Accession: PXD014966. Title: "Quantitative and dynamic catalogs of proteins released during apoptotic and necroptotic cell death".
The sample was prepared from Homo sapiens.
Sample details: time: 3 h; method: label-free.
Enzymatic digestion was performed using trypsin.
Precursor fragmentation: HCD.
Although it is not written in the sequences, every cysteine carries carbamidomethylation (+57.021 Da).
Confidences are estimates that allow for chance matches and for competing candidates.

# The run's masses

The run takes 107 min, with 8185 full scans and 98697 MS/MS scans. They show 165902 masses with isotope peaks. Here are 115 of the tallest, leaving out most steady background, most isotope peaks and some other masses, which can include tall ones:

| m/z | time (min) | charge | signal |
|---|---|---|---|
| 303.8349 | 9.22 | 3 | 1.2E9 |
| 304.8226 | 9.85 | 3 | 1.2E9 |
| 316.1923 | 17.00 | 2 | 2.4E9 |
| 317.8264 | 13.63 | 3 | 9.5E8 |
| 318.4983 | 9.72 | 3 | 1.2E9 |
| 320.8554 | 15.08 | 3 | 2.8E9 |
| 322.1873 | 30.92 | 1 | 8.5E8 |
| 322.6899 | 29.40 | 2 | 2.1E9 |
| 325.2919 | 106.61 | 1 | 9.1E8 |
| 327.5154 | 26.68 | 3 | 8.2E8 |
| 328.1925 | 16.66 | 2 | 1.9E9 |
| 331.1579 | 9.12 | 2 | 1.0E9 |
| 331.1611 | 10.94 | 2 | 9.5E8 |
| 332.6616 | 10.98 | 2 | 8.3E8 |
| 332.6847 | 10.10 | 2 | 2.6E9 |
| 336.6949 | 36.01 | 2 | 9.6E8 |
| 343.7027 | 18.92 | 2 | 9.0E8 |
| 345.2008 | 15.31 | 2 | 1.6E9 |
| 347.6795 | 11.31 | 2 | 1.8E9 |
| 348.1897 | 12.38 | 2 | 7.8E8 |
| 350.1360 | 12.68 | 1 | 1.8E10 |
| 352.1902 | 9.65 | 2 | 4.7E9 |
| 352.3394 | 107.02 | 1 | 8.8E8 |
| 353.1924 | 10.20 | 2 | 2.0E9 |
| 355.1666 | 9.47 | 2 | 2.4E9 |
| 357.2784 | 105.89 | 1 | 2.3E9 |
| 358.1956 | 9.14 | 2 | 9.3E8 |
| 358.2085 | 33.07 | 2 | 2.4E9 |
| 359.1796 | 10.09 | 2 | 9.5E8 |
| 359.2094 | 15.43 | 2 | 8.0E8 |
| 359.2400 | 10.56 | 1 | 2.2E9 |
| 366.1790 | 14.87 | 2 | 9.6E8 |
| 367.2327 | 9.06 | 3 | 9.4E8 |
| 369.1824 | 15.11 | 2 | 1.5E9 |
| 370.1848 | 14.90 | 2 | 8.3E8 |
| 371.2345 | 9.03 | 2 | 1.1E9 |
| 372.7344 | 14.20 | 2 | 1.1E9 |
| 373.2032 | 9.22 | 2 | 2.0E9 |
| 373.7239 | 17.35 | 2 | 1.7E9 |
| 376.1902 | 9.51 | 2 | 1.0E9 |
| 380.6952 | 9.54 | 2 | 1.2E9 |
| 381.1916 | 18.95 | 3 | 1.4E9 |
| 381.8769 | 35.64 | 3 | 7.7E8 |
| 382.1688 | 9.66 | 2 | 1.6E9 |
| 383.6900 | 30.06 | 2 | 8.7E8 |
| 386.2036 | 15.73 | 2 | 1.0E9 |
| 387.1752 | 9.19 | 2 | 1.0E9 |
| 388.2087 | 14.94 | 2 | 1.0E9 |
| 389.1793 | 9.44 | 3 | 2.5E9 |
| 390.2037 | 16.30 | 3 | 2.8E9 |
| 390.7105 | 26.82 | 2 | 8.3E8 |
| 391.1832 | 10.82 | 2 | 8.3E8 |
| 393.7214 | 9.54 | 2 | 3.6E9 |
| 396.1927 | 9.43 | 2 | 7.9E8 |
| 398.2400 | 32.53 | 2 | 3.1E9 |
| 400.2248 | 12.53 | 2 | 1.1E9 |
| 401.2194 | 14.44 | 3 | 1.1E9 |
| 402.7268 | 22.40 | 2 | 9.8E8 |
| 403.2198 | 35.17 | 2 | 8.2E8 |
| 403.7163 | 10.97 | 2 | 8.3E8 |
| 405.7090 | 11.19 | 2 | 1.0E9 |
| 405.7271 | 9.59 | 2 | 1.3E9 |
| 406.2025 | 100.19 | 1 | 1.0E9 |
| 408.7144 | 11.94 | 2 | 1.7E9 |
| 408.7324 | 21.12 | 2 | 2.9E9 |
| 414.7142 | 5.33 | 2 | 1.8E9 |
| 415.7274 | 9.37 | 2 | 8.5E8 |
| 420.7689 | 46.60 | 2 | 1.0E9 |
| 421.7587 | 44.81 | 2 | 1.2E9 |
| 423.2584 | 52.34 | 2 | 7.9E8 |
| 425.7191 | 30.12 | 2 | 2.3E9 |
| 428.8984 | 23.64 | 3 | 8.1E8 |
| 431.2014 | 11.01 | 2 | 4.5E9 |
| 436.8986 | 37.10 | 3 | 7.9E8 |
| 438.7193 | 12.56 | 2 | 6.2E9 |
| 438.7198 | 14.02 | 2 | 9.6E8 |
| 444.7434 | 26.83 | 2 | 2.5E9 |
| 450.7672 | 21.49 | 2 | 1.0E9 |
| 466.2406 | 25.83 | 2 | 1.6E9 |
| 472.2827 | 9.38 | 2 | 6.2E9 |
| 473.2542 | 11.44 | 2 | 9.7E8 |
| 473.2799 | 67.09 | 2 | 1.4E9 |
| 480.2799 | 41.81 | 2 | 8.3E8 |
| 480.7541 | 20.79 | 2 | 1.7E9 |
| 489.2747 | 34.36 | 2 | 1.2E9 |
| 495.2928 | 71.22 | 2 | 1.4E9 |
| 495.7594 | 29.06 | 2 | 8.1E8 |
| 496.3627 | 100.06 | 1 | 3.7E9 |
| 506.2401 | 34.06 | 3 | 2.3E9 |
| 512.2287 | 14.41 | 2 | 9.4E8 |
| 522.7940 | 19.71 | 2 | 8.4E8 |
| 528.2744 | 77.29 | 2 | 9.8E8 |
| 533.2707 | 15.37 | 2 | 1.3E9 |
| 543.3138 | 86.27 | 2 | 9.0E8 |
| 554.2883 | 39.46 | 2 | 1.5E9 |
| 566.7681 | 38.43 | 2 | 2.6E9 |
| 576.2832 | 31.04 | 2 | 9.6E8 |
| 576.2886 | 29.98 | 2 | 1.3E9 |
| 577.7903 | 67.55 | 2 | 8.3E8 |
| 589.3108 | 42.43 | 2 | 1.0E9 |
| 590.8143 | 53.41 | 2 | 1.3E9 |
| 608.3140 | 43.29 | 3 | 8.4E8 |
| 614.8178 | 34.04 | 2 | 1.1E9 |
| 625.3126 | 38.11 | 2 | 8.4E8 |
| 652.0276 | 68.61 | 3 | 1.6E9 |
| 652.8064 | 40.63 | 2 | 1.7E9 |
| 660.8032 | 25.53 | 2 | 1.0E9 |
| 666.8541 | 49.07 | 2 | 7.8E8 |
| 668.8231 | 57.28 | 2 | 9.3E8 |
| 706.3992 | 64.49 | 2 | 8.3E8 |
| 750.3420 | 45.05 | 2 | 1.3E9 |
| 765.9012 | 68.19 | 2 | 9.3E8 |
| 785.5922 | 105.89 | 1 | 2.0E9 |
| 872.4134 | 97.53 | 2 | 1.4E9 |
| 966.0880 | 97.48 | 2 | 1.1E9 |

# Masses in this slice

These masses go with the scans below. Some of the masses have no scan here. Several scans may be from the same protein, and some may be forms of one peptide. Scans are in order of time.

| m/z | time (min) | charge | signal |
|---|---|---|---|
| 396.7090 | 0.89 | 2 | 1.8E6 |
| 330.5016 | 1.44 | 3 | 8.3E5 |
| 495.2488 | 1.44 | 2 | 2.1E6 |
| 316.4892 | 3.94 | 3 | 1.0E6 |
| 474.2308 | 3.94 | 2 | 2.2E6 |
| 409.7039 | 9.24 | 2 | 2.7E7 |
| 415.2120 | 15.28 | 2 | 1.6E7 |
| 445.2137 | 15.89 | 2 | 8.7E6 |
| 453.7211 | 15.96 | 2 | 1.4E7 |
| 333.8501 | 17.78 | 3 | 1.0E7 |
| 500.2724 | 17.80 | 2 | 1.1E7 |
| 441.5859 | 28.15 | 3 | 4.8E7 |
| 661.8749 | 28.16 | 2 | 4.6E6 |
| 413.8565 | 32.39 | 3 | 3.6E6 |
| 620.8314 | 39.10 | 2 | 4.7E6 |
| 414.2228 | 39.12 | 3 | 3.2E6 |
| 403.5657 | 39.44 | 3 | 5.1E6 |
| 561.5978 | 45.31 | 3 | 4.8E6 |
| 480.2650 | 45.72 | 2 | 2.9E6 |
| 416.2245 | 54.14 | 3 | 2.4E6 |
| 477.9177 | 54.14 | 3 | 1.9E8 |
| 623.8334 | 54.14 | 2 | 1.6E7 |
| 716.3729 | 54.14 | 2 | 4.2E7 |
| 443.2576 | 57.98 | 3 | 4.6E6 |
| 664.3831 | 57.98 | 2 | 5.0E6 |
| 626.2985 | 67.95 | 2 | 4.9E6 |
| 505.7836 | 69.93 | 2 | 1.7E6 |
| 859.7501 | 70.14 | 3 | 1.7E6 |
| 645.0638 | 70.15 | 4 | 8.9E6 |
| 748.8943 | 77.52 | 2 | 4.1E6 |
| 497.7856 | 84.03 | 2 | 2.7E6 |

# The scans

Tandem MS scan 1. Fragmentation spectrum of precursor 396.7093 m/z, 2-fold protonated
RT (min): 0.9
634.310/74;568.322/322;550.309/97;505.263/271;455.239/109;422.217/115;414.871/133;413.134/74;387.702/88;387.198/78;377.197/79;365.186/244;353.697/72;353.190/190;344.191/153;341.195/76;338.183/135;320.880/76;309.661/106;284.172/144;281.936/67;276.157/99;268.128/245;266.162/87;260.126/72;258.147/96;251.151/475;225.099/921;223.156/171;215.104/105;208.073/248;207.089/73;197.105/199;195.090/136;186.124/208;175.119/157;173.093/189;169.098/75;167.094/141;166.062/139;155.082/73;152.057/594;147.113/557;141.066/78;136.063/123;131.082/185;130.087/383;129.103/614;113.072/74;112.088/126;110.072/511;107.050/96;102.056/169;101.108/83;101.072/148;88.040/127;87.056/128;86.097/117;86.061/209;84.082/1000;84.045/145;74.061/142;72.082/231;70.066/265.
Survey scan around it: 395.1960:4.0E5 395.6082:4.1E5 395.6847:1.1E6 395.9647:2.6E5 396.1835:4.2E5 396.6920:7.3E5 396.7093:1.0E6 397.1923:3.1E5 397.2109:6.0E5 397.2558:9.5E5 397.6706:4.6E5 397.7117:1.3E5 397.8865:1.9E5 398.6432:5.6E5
Possible identities: {"SHLNGHK": "very strong, 99%"}
Annotation: 147.113 -> y1; 284.172 -> y2; 341.195 -> y3; 455.239 -> y4; 568.322 -> y5; 353.190 -> y6++; 225.099 -> b2; 338.183 -> b3; 129.103 -> y1-H2O; 130.087 -> y1-NH3; 266.162 -> y2-H2O; 207.089 -> b2-H2O; 197.105 -> a2; 387.702 -> precursor-H2O++; 422.217 -> int(HLNG); 84.082 -> immonium K-NH3; 86.097 -> immonium L/I; 87.056 -> immonium N; 101.108 -> immonium K; 110.072 -> immonium H

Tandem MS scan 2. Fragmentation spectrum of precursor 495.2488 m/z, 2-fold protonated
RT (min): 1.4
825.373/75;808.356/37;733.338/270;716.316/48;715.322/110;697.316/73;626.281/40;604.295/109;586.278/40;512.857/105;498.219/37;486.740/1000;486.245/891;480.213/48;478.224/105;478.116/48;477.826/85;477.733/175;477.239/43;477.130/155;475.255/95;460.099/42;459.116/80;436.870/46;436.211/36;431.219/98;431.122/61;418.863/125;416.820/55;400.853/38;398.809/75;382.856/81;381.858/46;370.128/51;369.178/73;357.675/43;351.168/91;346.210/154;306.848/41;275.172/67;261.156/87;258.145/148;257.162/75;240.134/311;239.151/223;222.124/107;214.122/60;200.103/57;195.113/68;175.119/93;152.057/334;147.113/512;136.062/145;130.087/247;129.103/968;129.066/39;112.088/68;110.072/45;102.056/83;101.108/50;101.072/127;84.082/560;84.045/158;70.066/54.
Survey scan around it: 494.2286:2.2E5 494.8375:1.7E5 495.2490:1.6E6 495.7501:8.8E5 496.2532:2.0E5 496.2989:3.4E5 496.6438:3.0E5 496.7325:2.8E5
Possible identities: {"QKEEEAQK": "very strong, 99%"}
Annotation: 147.113 -> y1; 275.172 -> y2; 346.210 -> y3; 475.255 -> y4; 604.295 -> y5; 733.338 -> y6; 431.219 -> y7++; 257.162 -> b2; 715.322 -> b6; 129.103 -> y1-H2O; 130.087 -> y1-NH3; 258.145 -> y2-NH3; 716.316 -> y6-NH3; 239.151 -> b2-H2O; 240.134 -> b2-NH3; 369.178 -> b3-NH3; 498.219 -> b4-NH3; 626.281 -> b5-H2O; 697.316 -> b6-H2O; 825.373 -> b7-H2O; 101.072 -> a1; 486.245 -> precursor-H2O++; 486.740 -> precursor-NH3++; 200.103 -> int(AQ); 84.045 -> immonium E-H2O; 84.082 -> immonium K-NH3; 101.108 -> immonium K; 102.056 -> immonium E

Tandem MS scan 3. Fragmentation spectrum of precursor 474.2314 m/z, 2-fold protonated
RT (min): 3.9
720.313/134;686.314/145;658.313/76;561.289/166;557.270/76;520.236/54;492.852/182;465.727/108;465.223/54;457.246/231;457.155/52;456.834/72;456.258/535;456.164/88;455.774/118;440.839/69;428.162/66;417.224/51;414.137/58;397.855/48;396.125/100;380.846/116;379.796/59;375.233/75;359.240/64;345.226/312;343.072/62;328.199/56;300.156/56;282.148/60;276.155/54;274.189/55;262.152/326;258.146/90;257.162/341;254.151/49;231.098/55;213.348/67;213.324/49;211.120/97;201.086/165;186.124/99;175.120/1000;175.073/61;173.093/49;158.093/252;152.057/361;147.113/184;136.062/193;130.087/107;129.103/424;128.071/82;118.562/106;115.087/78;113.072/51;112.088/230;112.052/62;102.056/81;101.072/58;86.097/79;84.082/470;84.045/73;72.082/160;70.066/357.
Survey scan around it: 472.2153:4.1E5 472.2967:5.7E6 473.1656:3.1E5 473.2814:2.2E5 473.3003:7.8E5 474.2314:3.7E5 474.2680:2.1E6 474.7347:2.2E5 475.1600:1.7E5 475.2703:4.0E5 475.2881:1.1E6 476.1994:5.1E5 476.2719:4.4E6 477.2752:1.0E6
Possible identities: {"ARAEEESR": "very strong, 99%"}
Annotation: 175.120 -> y1; 262.152 -> y2; 520.236 -> y4; 720.313 -> y6; 557.270 -> b5; 686.314 -> b6; 158.093 -> y1-NH3; 211.120 -> b2-NH3; 658.313 -> a6; 465.223 -> precursor-H2O++; 84.045 -> immonium E-H2O; 102.056 -> immonium E; 112.088 -> immonium R-NH3

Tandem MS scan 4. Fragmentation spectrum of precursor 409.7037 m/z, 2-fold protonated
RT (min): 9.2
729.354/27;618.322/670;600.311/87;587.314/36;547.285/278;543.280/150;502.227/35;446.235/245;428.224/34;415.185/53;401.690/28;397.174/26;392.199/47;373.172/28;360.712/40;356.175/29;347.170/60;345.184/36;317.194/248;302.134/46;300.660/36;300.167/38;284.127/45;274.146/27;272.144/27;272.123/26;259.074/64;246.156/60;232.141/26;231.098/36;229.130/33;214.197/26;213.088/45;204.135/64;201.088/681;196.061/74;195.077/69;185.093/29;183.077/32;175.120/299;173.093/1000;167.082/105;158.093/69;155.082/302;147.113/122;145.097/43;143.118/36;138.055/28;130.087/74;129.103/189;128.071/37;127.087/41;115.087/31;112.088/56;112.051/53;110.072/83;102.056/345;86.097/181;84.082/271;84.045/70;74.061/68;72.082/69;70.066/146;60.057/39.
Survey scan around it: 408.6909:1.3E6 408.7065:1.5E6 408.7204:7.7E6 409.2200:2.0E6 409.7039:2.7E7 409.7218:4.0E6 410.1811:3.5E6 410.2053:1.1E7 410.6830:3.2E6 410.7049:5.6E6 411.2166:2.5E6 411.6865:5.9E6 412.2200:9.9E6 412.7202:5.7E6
Possible identities: {"AEATEAAR": "very strong, 99%"}
Annotation: 175.120 -> y1; 246.156 -> y2; 317.194 -> y3; 446.235 -> y4; 547.285 -> y5; 274.146 -> y5++; 618.322 -> y6; 201.088 -> b2; 272.123 -> b3; 373.172 -> b4; 158.093 -> y1-NH3; 229.130 -> y2-NH3; 300.167 -> y3-NH3; 428.224 -> y4-H2O; 600.311 -> y6-H2O; 300.660 -> y6-H2O++; 729.354 -> y7-H2O; 183.077 -> b2-H2O; 173.093 -> a2; 213.088 -> int(TE-H2O); 231.098 -> int(TE); 284.127 -> int(EAT-H2O); 302.134 -> int(EAT); 74.061 -> immonium T; 84.045 -> immonium E-H2O; 102.056 -> immonium E; 112.088 -> immonium R-NH3

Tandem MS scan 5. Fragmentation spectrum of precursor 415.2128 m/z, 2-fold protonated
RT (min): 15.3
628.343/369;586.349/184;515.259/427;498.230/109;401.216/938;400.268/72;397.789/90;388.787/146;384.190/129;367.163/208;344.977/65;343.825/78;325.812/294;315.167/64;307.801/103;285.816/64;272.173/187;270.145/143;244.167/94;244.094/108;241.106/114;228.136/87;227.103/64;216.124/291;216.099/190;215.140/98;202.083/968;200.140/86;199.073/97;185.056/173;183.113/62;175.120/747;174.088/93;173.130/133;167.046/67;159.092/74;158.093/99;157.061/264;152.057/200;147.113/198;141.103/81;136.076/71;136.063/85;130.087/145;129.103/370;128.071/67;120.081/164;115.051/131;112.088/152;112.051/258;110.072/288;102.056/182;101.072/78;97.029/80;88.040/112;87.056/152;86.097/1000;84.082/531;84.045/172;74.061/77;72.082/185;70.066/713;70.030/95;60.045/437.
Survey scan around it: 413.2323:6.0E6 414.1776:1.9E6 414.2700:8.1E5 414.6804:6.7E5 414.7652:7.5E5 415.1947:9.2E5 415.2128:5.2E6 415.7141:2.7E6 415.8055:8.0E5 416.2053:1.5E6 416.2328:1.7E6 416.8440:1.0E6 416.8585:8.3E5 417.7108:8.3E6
Possible identities: {"SNLNPER": "strong, 95%"}
Annotation: 175.120 -> y1; 401.216 -> y3; 515.259 -> y4; 628.343 -> y5; 202.083 -> b2; 315.167 -> b3; 158.093 -> y1-NH3; 384.190 -> y3-NH3; 498.230 -> y4-NH3; 185.056 -> b2-NH3; 60.045 -> a1; 174.088 -> a2; 200.140 -> int(NL-CO); 227.103 -> int(PE); 228.136 -> int(NL); 70.066 -> immonium P; 84.045 -> immonium E-H2O; 86.097 -> immonium L/I; 87.056 -> immonium N; 102.056 -> immonium E; 112.088 -> immonium R-NH3

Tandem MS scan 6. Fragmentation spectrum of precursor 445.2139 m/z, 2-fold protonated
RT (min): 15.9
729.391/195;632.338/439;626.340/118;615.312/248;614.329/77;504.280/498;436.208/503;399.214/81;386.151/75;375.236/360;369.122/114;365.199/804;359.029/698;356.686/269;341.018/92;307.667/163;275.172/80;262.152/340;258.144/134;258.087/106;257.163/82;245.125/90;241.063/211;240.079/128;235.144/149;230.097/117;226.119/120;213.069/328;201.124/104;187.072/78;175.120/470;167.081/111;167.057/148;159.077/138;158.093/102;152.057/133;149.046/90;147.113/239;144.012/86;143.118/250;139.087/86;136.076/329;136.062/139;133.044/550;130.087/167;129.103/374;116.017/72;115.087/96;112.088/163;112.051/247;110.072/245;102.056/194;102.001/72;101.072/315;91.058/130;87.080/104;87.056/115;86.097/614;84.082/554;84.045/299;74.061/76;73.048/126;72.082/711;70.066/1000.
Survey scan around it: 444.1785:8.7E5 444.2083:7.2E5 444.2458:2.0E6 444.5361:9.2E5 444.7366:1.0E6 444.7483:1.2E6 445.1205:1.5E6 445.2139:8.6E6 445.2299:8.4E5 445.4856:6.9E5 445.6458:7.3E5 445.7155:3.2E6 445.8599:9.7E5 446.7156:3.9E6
Possible identities: {"CPQELSR": "very strong, 99%"}
Annotation: 175.120 -> y1; 262.152 -> y2; 375.236 -> y3; 504.280 -> y4; 632.338 -> y5; 729.391 -> y6; 365.199 -> y6++; 386.151 -> b3; 158.093 -> y1-NH3; 245.125 -> y2-NH3; 614.329 -> y5-H2O; 615.312 -> y5-NH3; 307.667 -> y5-H2O++; 356.686 -> y6-NH3++; 240.079 -> b2-H2O; 369.122 -> b3-NH3; 133.044 -> a1; 230.097 -> a2; 436.208 -> precursor-H2O++; 201.124 -> int(LS); 226.119 -> int(PQ); 70.066 -> immonium P; 84.045 -> immonium E-H2O; 86.097 -> immonium L/I; 101.072 -> immonium Q; 102.056 -> immonium E; 112.088 -> immonium R-NH3

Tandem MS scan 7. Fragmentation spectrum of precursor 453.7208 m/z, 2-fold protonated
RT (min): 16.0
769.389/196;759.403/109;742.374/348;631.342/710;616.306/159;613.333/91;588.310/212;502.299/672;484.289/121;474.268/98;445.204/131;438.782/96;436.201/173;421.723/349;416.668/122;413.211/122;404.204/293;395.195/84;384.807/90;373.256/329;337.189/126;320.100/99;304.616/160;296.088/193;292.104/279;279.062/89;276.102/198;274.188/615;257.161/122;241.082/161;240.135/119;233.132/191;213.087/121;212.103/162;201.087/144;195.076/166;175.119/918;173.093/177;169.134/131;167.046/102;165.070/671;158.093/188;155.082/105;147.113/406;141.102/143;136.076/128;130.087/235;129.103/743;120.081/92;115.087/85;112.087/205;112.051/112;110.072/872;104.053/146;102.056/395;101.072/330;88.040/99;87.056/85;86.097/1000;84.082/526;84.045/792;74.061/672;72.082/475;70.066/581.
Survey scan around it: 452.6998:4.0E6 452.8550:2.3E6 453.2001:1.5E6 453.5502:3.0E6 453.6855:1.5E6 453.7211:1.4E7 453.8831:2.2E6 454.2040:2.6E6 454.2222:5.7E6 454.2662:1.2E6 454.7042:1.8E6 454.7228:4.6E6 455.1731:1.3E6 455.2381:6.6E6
Possible identities: {"M(+15.99)QEEVVR": "very strong, 99%"}
Annotation: 175.119 -> y1; 274.188 -> y2; 373.256 -> y3; 502.299 -> y4; 631.342 -> y5; 759.403 -> y6; 276.102 -> b2; 158.093 -> y1-NH3; 257.161 -> y2-NH3; 484.289 -> y4-H2O; 613.333 -> y5-H2O; 742.374 -> y6-NH3; 212.103 -> b2-CH4SO; 421.723 -> precursor-CH4SO++; 445.204 -> precursor-NH3++; 72.082 -> immonium V; 84.045 -> immonium E-H2O; 101.072 -> immonium Q; 102.056 -> immonium E; 104.053 -> immonium M; 112.087 -> immonium R-NH3

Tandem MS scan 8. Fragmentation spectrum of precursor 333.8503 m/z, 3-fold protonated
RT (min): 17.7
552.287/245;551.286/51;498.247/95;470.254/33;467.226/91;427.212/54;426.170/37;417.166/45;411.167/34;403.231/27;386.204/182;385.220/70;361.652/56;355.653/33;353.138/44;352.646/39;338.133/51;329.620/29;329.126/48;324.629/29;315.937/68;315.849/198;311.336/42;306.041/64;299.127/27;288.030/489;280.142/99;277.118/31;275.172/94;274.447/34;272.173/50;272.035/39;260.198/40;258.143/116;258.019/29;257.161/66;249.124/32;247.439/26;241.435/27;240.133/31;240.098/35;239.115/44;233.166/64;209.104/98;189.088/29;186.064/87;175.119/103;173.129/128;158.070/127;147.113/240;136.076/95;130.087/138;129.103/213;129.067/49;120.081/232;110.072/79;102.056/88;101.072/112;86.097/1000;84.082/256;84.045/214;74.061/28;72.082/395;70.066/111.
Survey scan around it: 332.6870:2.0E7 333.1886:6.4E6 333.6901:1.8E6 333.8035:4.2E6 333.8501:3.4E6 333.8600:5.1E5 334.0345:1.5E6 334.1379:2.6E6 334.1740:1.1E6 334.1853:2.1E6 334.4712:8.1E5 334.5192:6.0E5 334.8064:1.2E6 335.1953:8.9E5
Possible identities: {"AHAFAVQQK": "very strong, 99%"}
Annotation: 147.113 -> y1; 74.061 -> y1++; 275.172 -> y2; 403.231 -> y3; 209.104 -> b2; 280.142 -> b3; 427.212 -> b4; 498.247 -> b5; 129.103 -> y1-H2O; 130.087 -> y1-NH3; 257.161 -> y2-H2O; 258.143 -> y2-NH3; 385.220 -> y3-H2O; 386.204 -> y3-NH3; 470.254 -> a5; 72.082 -> immonium V; 84.045 -> immonium Q-NH3; 84.082 -> immonium K-NH3; 101.072 -> immonium Q; 110.072 -> immonium H; 120.081 -> immonium F

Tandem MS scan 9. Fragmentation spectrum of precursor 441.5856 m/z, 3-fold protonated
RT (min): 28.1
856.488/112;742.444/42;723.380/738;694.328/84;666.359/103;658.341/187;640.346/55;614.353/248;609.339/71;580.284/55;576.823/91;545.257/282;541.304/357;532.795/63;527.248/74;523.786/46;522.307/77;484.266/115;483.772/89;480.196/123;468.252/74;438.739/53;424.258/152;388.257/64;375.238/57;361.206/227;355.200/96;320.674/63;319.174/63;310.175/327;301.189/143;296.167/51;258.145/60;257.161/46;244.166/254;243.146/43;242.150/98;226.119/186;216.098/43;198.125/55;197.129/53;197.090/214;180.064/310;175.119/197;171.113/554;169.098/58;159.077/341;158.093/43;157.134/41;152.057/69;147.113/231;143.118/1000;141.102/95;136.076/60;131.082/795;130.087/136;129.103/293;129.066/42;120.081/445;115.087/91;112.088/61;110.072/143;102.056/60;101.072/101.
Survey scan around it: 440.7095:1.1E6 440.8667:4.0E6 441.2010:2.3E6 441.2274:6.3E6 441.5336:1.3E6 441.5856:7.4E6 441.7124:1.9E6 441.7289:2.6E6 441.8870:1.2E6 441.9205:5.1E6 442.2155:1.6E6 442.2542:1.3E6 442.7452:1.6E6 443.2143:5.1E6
Possible identities: {"GLAPQNKPELQK": "very strong, 99%"}
Annotation: 147.113 -> y1; 388.257 -> y3; 614.353 -> y5; 742.444 -> y6; 856.488 -> y7; 541.304 -> y9++; 361.206 -> y9+++; 576.823 -> y10++; 171.113 -> b2; 242.150 -> b3; 468.252 -> b9++; 129.103 -> y1-H2O; 130.087 -> y1-NH3; 257.161 -> y2-H2O; 258.145 -> y2-NH3; 483.772 -> y8-H2O++; 484.266 -> y8-NH3++; 532.795 -> y9-NH3++; 143.118 -> a2; 355.200 -> int(KPE); 101.072 -> immonium Q; 102.056 -> immonium E
Probably co-isolated: HGGGGGGFGGGGFGSR (3+), giving 175.119 -> y1; 319.174 -> y3; 480.196 -> b7; 580.284 -> y6; 694.328 -> y8

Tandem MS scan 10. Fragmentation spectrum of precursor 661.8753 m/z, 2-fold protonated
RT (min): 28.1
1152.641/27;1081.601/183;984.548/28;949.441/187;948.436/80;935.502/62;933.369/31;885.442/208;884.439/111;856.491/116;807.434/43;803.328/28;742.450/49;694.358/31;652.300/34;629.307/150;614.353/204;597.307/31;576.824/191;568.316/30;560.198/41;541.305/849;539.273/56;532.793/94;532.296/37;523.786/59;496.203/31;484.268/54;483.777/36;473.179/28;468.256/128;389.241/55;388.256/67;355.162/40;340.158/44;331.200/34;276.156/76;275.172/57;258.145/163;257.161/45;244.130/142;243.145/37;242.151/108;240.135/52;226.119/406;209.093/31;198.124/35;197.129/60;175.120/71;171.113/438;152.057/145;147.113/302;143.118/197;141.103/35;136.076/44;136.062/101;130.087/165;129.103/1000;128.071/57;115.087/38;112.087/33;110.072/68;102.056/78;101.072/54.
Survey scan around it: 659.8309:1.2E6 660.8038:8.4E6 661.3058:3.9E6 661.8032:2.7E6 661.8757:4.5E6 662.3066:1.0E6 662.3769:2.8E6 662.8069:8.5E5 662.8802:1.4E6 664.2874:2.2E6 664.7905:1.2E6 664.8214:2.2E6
Same neutral mass as scan 9, at another charge and at about the same time. Recurring here: that scan's b9++, y1, y3, y5, y6, y7, y9++ and y10++.
Possible identities: {"GLAPQNKPELQK": "very strong, 99%"}
Annotation: 147.113 -> y1; 275.172 -> y2; 388.256 -> y3; 614.353 -> y5; 742.450 -> y6; 856.491 -> y7; 984.548 -> y8; 1081.601 -> y9; 541.305 -> y9++; 1152.641 -> y10; 576.824 -> y10++; 171.113 -> b2; 242.151 -> b3; 935.502 -> b9; 468.256 -> b9++; 129.103 -> y1-H2O; 130.087 -> y1-NH3; 257.161 -> y2-H2O; 258.145 -> y2-NH3; 483.777 -> y8-H2O++; 484.268 -> y8-NH3++; 532.296 -> y9-H2O++; 532.793 -> y9-NH3++; 568.316 -> y10-NH3++; 143.118 -> a2; 198.124 -> int(PQ-CO); 226.119 -> int(PQ); 243.145 -> int(NK); 694.358 -> int(PQNKPE); 101.072 -> immonium Q; 102.056 -> immonium E

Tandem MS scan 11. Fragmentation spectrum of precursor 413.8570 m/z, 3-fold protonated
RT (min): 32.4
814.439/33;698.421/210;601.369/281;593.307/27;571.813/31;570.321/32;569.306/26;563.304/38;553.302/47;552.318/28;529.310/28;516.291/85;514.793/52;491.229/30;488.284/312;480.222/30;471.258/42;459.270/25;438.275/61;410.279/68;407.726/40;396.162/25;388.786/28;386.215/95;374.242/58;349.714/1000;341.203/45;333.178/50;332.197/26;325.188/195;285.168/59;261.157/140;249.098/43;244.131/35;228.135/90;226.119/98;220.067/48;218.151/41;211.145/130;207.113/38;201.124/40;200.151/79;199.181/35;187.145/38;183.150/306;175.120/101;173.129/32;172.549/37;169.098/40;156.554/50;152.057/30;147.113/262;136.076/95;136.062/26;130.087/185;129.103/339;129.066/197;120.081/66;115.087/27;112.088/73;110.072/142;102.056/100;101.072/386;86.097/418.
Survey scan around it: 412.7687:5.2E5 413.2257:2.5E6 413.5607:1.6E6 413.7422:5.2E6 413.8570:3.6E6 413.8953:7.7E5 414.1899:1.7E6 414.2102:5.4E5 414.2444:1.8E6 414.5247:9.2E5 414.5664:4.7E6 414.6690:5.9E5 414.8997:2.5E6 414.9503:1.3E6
Possible identities: unassigned

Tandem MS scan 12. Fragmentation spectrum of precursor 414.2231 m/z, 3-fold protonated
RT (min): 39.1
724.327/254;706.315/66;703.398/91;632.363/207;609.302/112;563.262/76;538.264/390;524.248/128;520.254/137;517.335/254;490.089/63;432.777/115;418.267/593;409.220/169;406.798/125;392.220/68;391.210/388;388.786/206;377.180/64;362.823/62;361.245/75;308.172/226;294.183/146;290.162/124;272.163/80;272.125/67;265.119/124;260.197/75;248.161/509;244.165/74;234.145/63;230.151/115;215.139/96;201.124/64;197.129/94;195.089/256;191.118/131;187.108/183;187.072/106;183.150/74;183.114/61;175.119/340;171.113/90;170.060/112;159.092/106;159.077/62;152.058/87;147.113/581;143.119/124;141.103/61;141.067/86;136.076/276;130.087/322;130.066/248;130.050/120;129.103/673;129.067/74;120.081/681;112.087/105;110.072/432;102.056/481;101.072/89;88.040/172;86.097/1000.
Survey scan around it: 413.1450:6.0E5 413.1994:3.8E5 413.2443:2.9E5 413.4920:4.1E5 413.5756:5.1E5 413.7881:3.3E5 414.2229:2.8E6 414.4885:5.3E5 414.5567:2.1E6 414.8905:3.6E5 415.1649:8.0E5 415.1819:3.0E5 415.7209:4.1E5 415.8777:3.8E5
Possible identities: {"HGLTEADVGITK": "very strong, 99%"}
Annotation: 147.113 -> y1; 248.161 -> y2; 361.245 -> y3; 418.267 -> y4; 517.335 -> y5; 632.363 -> y6; 703.398 -> y7; 195.089 -> b2; 308.172 -> b3; 409.220 -> b4; 538.264 -> b5; 609.302 -> b6; 724.327 -> b7; 129.103 -> y1-H2O; 130.087 -> y1-NH3; 230.151 -> y2-H2O; 201.124 -> y4-NH3++; 290.162 -> b3-H2O; 391.210 -> b4-H2O; 520.254 -> b5-H2O; 706.315 -> b7-H2O; 143.119 -> int(GL-CO); 159.077 -> int(AD-CO); 171.113 -> int(GL); 187.072 -> int(AD); 197.129 -> int(LT-H2O); 215.139 -> int(LT); 272.125 -> int(DVG); 272.163 -> int(GLT); 86.097 -> immonium L/I; 88.040 -> immonium D; 102.056 -> immonium E; 110.072 -> immonium H

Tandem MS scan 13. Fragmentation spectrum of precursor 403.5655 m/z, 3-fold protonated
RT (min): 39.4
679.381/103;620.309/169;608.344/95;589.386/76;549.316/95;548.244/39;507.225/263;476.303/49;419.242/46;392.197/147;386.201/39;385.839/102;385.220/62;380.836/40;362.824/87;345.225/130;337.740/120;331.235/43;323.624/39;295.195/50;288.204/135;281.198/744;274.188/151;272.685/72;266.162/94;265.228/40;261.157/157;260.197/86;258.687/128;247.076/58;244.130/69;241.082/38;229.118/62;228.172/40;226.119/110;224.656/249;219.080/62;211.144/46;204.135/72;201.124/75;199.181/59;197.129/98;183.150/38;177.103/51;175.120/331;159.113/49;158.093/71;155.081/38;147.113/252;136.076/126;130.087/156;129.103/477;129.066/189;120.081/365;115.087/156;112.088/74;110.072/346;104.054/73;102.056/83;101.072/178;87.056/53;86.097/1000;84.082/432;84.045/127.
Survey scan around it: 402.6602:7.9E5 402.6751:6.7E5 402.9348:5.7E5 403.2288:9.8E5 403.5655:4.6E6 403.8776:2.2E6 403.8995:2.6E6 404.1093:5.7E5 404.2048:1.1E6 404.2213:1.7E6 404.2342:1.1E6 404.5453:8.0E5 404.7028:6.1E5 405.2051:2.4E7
Possible identities: {"HKPLLIDMNK": "very strong, 99%"}
Annotation: 147.113 -> y1; 261.157 -> y2; 392.197 -> y3; 507.225 -> y4; 620.309 -> y5; 266.162 -> b2; 476.303 -> b4; 589.386 -> b5; 295.195 -> b5++; 129.103 -> y1-H2O; 130.087 -> y1-NH3; 244.130 -> y2-NH3; 84.082 -> immonium K-NH3; 86.097 -> immonium L/I; 87.056 -> immonium N; 104.054 -> immonium M; 110.072 -> immonium H

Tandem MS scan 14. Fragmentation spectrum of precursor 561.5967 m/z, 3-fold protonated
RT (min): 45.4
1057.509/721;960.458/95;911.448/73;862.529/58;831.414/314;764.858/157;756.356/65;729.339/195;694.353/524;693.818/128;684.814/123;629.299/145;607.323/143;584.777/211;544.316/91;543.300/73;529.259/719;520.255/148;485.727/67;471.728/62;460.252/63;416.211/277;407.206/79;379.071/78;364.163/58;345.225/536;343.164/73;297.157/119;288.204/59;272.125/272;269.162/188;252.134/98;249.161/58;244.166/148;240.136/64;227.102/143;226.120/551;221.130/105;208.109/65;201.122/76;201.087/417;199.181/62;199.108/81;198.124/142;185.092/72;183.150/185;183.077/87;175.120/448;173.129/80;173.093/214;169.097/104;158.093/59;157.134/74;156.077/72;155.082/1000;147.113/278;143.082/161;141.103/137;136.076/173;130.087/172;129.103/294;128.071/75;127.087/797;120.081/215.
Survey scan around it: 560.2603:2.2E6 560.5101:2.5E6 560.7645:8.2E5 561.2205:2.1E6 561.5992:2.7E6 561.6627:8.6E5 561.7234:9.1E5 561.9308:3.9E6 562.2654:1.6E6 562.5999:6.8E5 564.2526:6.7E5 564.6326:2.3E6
Possible identities: {"GPAAEAEPEHSFDGLR": "very strong, 99%"}
Annotation: 175.120 -> y1; 288.204 -> y2; 345.225 -> y3; 460.252 -> y4; 607.323 -> y5; 694.353 -> y6; 831.414 -> y7; 416.211 -> y7++; 960.458 -> y8; 1057.509 -> y9; 529.259 -> y9++; 629.299 -> y11++; 693.818 -> y12++; 729.339 -> y13++; 764.858 -> y14++; 155.082 -> b2; 226.120 -> b3; 297.157 -> b4; 158.093 -> y1-NH3; 407.206 -> y7-H2O++; 471.728 -> y8-H2O++; 520.255 -> y9-H2O++; 584.777 -> y10-H2O++; 684.814 -> y12-H2O++; 208.109 -> b3-H2O; 127.087 -> a2; 198.124 -> a3; 269.162 -> a4; 141.103 -> int(PA-CO); 143.082 -> int(AA); 169.097 -> int(PA); 173.093 -> int(AE-CO); 183.077 -> int(AE-H2O); 199.108 -> int(EP-CO); 201.087 -> int(AE); 227.102 -> int(EP); 240.136 -> int(PAA); 272.125 -> int(AAE); 343.164 -> int(AAEA); 364.163 -> int(PEH); 120.081 -> immonium F

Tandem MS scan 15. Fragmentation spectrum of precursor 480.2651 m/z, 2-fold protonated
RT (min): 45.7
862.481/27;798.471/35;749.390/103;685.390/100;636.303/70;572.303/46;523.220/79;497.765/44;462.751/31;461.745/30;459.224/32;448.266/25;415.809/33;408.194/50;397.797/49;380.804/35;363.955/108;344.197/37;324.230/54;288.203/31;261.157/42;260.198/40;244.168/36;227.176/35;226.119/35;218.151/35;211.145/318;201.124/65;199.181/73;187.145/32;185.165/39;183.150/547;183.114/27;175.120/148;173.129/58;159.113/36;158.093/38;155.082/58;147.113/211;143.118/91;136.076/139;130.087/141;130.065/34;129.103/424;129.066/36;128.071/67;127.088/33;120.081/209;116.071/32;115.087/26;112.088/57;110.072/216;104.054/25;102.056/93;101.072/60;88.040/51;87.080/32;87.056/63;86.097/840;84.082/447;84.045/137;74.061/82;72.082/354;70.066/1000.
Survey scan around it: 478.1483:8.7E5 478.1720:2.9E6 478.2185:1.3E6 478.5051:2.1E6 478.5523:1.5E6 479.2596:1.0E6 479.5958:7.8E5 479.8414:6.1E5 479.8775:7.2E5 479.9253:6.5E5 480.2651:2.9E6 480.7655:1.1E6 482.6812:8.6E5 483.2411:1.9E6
Possible identities: {"PLLIDM(+15.99)NK": "very strong, 99%"}
Annotation: 147.113 -> y1; 261.157 -> y2; 408.194 -> y3; 523.220 -> y4; 636.303 -> y5; 749.390 -> y6; 862.481 -> y7; 211.145 -> b2; 324.230 -> b3; 129.103 -> y1-H2O; 130.087 -> y1-NH3; 344.197 -> y3-CH4SO; 459.224 -> y4-CH4SO; 572.303 -> y5-CH4SO; 685.390 -> y6-CH4SO; 798.471 -> y7-CH4SO; 183.150 -> a2; 448.266 -> precursor-CH4SO++; 199.181 -> int(LL-CO); 227.176 -> int(LL); 70.066 -> immonium P; 84.082 -> immonium K-NH3; 86.097 -> immonium L/I; 87.056 -> immonium N; 88.040 -> immonium D; 104.054 -> immonium M

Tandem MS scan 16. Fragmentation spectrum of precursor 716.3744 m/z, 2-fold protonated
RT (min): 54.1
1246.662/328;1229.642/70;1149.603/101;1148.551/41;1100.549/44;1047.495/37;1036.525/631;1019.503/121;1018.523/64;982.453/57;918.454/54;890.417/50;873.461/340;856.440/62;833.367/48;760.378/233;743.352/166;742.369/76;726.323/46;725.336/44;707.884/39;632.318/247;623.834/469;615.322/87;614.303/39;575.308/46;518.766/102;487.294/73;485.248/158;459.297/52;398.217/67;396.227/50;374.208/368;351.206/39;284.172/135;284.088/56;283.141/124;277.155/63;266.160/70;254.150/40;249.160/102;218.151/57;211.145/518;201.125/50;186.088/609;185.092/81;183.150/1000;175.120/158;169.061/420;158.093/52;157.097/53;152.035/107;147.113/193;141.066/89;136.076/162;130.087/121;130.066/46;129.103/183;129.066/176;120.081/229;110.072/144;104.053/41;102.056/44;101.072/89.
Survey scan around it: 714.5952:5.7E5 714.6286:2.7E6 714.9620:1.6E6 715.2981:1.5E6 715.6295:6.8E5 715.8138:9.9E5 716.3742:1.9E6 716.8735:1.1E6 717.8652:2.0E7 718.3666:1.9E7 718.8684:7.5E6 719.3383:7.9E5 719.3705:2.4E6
Possible identities: {"GQPIYIQFSNHK": "very strong, 99%"}
Annotation: 147.113 -> y1; 284.172 -> y2; 398.217 -> y3; 485.248 -> y4; 632.318 -> y5; 760.378 -> y6; 873.461 -> y7; 1036.525 -> y8; 518.766 -> y8++; 1149.603 -> y9; 575.308 -> y9++; 1246.662 -> y10; 623.834 -> y10++; 186.088 -> b2; 283.141 -> b3; 396.227 -> b4; 129.103 -> y1-H2O; 130.087 -> y1-NH3; 266.160 -> y2-H2O; 614.303 -> y5-H2O; 742.369 -> y6-H2O; 743.352 -> y6-NH3; 856.440 -> y7-NH3; 1018.523 -> y8-H2O; 1019.503 -> y8-NH3; 1229.642 -> y10-NH3; 615.322 -> y10-NH3++; 169.061 -> b2-NH3; 158.093 -> a2; 183.150 -> int(PI-CO); 211.145 -> int(PI); 249.160 -> int(IY-CO); 277.155 -> int(IY); 374.208 -> int(PIY); 487.294 -> int(PIYI); 101.072 -> immonium Q; 110.072 -> immonium H; 120.081 -> immonium F; 136.076 -> immonium Y

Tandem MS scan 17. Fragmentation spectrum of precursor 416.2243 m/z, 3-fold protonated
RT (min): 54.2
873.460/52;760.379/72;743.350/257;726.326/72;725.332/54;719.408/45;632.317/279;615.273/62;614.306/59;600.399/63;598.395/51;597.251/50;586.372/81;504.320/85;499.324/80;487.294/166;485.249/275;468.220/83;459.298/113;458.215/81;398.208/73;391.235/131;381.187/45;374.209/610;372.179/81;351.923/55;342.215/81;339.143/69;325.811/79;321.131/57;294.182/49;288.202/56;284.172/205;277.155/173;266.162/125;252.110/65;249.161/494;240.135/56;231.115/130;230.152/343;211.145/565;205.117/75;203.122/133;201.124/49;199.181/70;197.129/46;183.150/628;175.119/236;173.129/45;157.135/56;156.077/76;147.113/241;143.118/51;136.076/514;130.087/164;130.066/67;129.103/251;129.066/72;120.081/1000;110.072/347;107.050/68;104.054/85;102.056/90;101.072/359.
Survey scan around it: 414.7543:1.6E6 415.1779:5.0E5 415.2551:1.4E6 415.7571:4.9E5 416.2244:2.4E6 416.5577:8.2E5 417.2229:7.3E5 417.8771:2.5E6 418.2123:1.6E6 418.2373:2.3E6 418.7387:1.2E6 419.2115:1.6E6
Relative to scan 16, this peptide measures about 185.08 Da lighter. The two peak together, so the shorter may have broken off the longer in the ion source. Shared peaks include scan 16's y1, y2, y4, y5, y6 and y7. Moved by the same mass: that scan's b4 to 211.145 (b2 here).
Possible identities: {"PIYIQFSNHK": "very strong, 99%"}
Annotation: 147.113 -> y1; 284.172 -> y2; 485.249 -> y4; 632.317 -> y5; 760.379 -> y6; 873.460 -> y7; 211.145 -> b2; 374.209 -> b3; 487.294 -> b4; 129.103 -> y1-H2O; 130.087 -> y1-NH3; 266.162 -> y2-H2O; 381.187 -> y3-NH3; 468.220 -> y4-NH3; 614.306 -> y5-H2O; 743.350 -> y6-NH3; 372.179 -> y6-NH3++; 183.150 -> a2; 459.298 -> a4; 249.161 -> int(IY-CO); 252.110 -> int(NH); 277.155 -> int(IY); 321.131 -> int(SNH-H2O); 339.143 -> int(SNH); 101.072 -> immonium Q; 110.072 -> immonium H; 120.081 -> immonium F; 136.076 -> immonium Y

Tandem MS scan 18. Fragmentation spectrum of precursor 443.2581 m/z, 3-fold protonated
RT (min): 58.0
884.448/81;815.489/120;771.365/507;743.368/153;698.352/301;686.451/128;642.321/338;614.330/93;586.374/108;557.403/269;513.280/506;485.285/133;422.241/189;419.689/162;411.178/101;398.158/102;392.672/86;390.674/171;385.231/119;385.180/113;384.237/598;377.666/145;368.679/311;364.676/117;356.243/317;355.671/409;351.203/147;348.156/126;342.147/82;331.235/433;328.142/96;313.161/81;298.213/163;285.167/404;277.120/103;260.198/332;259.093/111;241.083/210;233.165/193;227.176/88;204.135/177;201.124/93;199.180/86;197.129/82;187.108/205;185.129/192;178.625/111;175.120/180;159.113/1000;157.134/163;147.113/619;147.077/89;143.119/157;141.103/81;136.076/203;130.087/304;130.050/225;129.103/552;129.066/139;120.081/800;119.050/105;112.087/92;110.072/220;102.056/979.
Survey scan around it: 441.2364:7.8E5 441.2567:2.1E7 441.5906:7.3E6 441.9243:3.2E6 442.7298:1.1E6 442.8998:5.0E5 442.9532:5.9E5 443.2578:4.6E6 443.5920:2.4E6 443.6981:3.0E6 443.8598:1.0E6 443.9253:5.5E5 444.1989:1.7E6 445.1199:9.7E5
Possible identities: {"RQVEEEILALK": "very strong, 99%"}
Annotation: 147.113 -> y1; 260.198 -> y2; 331.235 -> y3; 557.403 -> y5; 686.451 -> y6; 815.489 -> y7; 285.167 -> b2; 384.237 -> b3; 513.280 -> b4; 642.321 -> b5; 771.365 -> b6; 884.448 -> b7; 129.103 -> y1-H2O; 130.087 -> y1-NH3; 356.243 -> a3; 485.285 -> a4; 614.330 -> a5; 743.368 -> a6; 298.213 -> int(ILA); 102.056 -> immonium E; 112.087 -> immonium R-NH3

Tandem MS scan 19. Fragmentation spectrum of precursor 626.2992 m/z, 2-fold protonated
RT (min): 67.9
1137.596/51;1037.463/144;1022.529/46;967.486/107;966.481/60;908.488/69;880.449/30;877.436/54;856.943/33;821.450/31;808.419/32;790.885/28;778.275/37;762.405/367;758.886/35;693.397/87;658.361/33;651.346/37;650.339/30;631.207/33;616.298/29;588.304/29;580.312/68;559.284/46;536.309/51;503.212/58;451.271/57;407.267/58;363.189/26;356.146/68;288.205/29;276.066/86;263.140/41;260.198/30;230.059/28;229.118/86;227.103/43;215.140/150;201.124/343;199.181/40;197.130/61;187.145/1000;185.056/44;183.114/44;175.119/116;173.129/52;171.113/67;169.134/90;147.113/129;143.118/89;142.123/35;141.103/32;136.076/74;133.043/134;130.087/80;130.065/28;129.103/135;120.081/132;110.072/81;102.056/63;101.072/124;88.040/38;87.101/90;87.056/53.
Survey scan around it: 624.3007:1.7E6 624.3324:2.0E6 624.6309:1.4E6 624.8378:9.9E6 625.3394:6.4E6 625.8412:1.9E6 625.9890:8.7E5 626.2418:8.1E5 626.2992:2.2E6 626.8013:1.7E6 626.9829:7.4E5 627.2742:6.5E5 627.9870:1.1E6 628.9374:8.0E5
Possible identities: {"TICDPEEFLK": "very strong, 99%"}
Annotation: 147.113 -> y1; 260.198 -> y2; 407.267 -> y3; 536.309 -> y4; 762.405 -> y6; 877.436 -> y7; 1037.463 -> y8; 215.140 -> b2; 129.103 -> y1-H2O; 130.087 -> y1-NH3; 197.130 -> b2-H2O; 187.145 -> a2; 227.103 -> int(PE); 276.066 -> int(CD); 356.146 -> int(PEE); 503.212 -> int(PEEF); 616.298 -> int(PEEFL); 88.040 -> immonium D; 102.056 -> immonium E; 120.081 -> immonium F; 133.043 -> immonium C(cam)

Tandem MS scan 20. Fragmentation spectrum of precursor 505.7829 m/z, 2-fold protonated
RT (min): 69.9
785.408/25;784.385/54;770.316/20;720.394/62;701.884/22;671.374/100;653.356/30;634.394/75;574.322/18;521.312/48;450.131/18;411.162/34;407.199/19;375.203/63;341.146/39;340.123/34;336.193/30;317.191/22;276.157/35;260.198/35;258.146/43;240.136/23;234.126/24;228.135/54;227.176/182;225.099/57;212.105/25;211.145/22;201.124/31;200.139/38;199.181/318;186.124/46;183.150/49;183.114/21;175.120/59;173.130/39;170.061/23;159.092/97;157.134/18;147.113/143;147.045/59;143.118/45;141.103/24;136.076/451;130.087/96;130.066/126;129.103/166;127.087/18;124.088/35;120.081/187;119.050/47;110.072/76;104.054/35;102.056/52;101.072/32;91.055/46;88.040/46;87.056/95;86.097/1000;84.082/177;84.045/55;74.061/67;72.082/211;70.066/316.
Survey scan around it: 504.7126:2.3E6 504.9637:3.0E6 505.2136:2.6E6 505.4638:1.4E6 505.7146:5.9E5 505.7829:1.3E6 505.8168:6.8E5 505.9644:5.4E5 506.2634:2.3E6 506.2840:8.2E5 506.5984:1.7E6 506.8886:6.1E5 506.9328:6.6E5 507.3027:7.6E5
Possible identities: {"LLFTM(+15.99)LEK": "strong, 90%"}
Annotation: 147.113 -> y1; 276.157 -> y2; 784.385 -> y6; 227.176 -> b2; 129.103 -> y1-H2O; 130.087 -> y1-NH3; 258.146 -> y2-H2O; 720.394 -> y6-CH4SO; 199.181 -> a2; 74.061 -> immonium T; 84.045 -> immonium E-H2O; 84.082 -> immonium K-NH3; 86.097 -> immonium L/I; 102.056 -> immonium E; 104.054 -> immonium M; 120.081 -> immonium F

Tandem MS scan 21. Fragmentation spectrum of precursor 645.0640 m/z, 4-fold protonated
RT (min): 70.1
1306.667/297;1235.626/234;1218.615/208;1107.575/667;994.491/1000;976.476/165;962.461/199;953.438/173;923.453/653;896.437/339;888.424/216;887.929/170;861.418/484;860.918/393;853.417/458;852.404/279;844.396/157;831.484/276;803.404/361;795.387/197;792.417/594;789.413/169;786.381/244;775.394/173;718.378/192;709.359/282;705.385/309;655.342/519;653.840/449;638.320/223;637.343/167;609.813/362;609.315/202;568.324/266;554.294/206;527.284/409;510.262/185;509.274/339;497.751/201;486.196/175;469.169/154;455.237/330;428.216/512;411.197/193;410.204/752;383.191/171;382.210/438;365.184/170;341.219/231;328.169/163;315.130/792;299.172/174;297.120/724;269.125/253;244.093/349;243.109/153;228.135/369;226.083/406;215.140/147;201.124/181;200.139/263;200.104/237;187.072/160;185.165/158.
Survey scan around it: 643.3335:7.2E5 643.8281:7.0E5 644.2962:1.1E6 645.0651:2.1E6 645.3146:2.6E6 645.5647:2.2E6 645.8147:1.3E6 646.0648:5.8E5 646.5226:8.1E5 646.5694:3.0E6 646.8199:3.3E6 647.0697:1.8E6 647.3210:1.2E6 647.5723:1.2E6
Possible identities: {"ENALVQMADGNQAQLAMSHLNGHK": "very strong, 99%"}
Annotation: 455.237 -> y4; 568.324 -> y5; 705.385 -> y6; 792.417 -> y7; 923.453 -> y8; 994.491 -> y9; 497.751 -> y9++; 1107.575 -> y10; 554.294 -> y10++; 1235.626 -> y11; 1306.667 -> y12; 653.840 -> y12++; 803.404 -> y15++; 860.918 -> y16++; 896.437 -> y17++; 244.093 -> b2; 315.130 -> b3; 428.216 -> b4; 527.284 -> b5; 655.342 -> b6; 786.381 -> b7; 775.394 -> y7-NH3; 976.476 -> y9-H2O; 1218.615 -> y11-NH3; 609.315 -> y11-H2O++; 609.813 -> y11-NH3++; 709.359 -> y13-NH3++; 852.404 -> y16-NH3++; 887.929 -> y17-NH3++; 953.438 -> y18-NH3++; 226.083 -> b2-H2O; 297.120 -> b3-H2O; 410.204 -> b4-H2O; 509.274 -> b5-H2O; 510.262 -> b5-NH3; 638.320 -> b6-NH3; 187.072 -> int(AD); 200.104 -> int(QA); 200.139 -> int(VQ-CO); 228.135 -> int(VQ); 243.109 -> int(NQ); 299.172 -> int(NAL); 341.219 -> int(LVQ); 861.418 -> y16++ 13C; 888.424 -> y17-NH3++ 13C

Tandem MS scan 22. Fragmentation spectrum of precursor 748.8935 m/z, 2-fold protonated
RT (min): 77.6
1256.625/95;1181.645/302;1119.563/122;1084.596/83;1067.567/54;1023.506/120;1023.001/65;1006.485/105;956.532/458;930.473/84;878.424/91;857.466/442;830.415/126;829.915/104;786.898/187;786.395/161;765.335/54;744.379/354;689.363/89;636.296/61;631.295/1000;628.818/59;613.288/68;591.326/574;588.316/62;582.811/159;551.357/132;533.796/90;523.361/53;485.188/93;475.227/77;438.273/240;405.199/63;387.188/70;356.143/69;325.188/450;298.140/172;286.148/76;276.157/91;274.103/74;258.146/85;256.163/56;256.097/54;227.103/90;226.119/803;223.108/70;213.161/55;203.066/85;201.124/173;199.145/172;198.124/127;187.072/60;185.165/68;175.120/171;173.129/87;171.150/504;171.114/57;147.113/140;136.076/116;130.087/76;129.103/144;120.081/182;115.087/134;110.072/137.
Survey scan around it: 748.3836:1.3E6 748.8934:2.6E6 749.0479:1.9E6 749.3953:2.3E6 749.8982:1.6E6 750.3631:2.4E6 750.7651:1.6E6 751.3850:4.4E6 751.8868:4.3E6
Possible identities: {"DSIPQVLLPEEEK": "very strong, 99%"}
Annotation: 147.113 -> y1; 276.157 -> y2; 405.199 -> y3; 631.295 -> y5; 744.379 -> y6; 857.466 -> y7; 956.532 -> y8; 1084.596 -> y9; 1181.645 -> y10; 591.326 -> y10++; 203.066 -> b2; 129.103 -> y1-H2O; 130.087 -> y1-NH3; 258.146 -> y2-H2O; 387.188 -> y3-H2O; 613.288 -> y5-H2O; 1067.567 -> y9-NH3; 533.796 -> y9-H2O++; 582.811 -> y10-NH3++; 298.140 -> b3-H2O; 173.129 -> int(SI-CO); 185.165 -> int(VL-CO); 198.124 -> int(PQ-CO); 201.124 -> int(SI); 213.161 -> int(VL); 226.119 -> int(PQ); 227.103 -> int(PE); 325.188 -> int(PQV); 438.273 -> int(IPQV); 485.188 -> int(PEEE); 551.357 -> int(PQVLL)

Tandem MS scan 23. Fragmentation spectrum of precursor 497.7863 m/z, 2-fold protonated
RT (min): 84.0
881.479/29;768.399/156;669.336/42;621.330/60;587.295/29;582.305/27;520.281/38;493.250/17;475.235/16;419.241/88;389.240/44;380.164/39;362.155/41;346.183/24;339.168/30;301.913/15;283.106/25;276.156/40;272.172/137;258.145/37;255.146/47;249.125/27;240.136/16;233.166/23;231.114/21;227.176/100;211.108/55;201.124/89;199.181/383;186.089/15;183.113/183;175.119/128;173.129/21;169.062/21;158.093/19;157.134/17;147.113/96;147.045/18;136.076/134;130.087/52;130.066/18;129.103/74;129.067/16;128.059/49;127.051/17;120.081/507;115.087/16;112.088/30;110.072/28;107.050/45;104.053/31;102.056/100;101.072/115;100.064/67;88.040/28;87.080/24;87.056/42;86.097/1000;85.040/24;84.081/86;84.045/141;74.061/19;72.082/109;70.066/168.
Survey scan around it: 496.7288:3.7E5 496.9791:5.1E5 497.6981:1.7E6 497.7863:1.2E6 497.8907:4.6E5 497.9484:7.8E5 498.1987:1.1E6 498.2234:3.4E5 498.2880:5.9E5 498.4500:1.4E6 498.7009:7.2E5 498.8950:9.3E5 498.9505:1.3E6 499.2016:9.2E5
Relative to scan 20, this peptide measures about 15.99 Da lighter. Recurring here: scan 20's b2, y1 and y2. Moved by the same mass: scan 20's y6 to 768.399.
Possible identities: {"LLFTMLEK": "very strong, 99%"}
Annotation: 147.113 -> y1; 276.156 -> y2; 389.240 -> y3; 520.281 -> y4; 621.330 -> y5; 768.399 -> y6; 881.479 -> y7; 227.176 -> b2; 129.103 -> y1-H2O; 130.087 -> y1-NH3; 258.145 -> y2-H2O; 199.181 -> a2; 231.114 -> int(FT-H2O); 249.125 -> int(FT); 346.183 -> int(TML); 362.155 -> int(FTM-H2O); 380.164 -> int(FTM); 493.250 -> int(LFTM); 74.061 -> immonium T; 84.045 -> immonium E-H2O; 84.081 -> immonium K-NH3; 86.097 -> immonium L/I; 102.056 -> immonium E; 104.053 -> immonium M; 120.081 -> immonium F

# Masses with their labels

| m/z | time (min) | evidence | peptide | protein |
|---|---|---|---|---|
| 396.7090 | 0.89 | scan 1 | SHLNGHK | PTBP1 |
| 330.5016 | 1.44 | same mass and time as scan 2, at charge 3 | QKEEEAQK | FAM107B |
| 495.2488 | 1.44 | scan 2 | QKEEEAQK | FAM107B |
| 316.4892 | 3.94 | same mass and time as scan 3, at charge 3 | ARAEEESR | PLEC |
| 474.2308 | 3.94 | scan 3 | ARAEEESR | PLEC |
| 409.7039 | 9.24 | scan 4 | AEATEAAR | PLEC |
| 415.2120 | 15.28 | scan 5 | SNLNPER | PTBP1 |
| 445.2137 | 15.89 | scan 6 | CPQELSR | NCAPD2 |
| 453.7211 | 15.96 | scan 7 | M(+15.99)QEEVVR | PLEC |
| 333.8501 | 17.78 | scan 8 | AHAFAVQQK | PLEC |
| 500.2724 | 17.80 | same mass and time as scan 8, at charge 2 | AHAFAVQQK | PLEC |
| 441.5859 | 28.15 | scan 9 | GLAPQNKPELQK | FAM107B |
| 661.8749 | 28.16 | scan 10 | GLAPQNKPELQK | FAM107B |
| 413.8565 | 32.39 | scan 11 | unlabelled | - |
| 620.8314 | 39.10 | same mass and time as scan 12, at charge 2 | HGLTEADVGITK | PUS7 |
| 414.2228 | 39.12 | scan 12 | HGLTEADVGITK | PUS7 |
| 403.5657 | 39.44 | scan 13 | HKPLLIDMNK | PLEC |
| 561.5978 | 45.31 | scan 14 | GPAAEAEPEHSFDGLR | PLEC |
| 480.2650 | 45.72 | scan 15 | PLLIDM(+15.99)NK | PLEC |
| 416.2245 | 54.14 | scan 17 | PIYIQFSNHK | PTBP1 |
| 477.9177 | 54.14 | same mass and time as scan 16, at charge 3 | GQPIYIQFSNHK | PTBP1 |
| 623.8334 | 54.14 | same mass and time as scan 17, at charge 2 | PIYIQFSNHK | PTBP1 |
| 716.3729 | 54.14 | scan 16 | GQPIYIQFSNHK | PTBP1 |
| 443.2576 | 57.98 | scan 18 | RQVEEEILALK | PLEC |
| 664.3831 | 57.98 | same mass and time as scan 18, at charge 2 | RQVEEEILALK | PLEC |
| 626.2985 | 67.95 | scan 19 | TICDPEEFLK | ARHGEF6 |
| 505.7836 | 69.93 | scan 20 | LLFTM(+15.99)LEK | NCAPD2 |
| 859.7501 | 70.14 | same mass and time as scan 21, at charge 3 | ENALVQMADGNQAQLAMSHLNGHK | PTBP1 |
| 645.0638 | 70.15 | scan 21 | ENALVQMADGNQAQLAMSHLNGHK | PTBP1 |
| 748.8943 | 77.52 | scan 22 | DSIPQVLLPEEEK | ARHGEF6 |
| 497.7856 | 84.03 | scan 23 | LLFTMLEK | NCAPD2 |

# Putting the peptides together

- Scans 1, 5, 16, 17 and 21: 5 peptides of Polypyrimidine tract-binding protein 1 (PTBP1, P26599). These scans cover residues 123-134, 368-374 and 401-424 of its 557 residues.
- Scans 2, 9 and 10: 2 peptides of Protein FAM107B (FAM107B, Q9H098). These scans cover residues 44-55 and 68-75 of its 131 residues.
- Scans 3, 4, 7, 8, 13, 14, 15 and 18: 8 peptides of Plectin (PLEC, Q15149). These scans cover residues 337-346, 1534-1540, 1909-1916, 2058-2068, 2190-2198, 2351-2358 and 2772-2787 of its 4684 residues.
- Scans 6, 20 and 23: 2 peptides of Condensin complex subunit 1 (NCAPD2, Q15021). These scans cover residues 286-292 and 1058-1065 of its 1401 residues.
- Scans 19 and 22: 2 peptides of Rho guanine nucleotide exchange factor 6 (ARHGEF6, Q15052). These scans cover residues 23-32 and 683-695 of its 776 residues.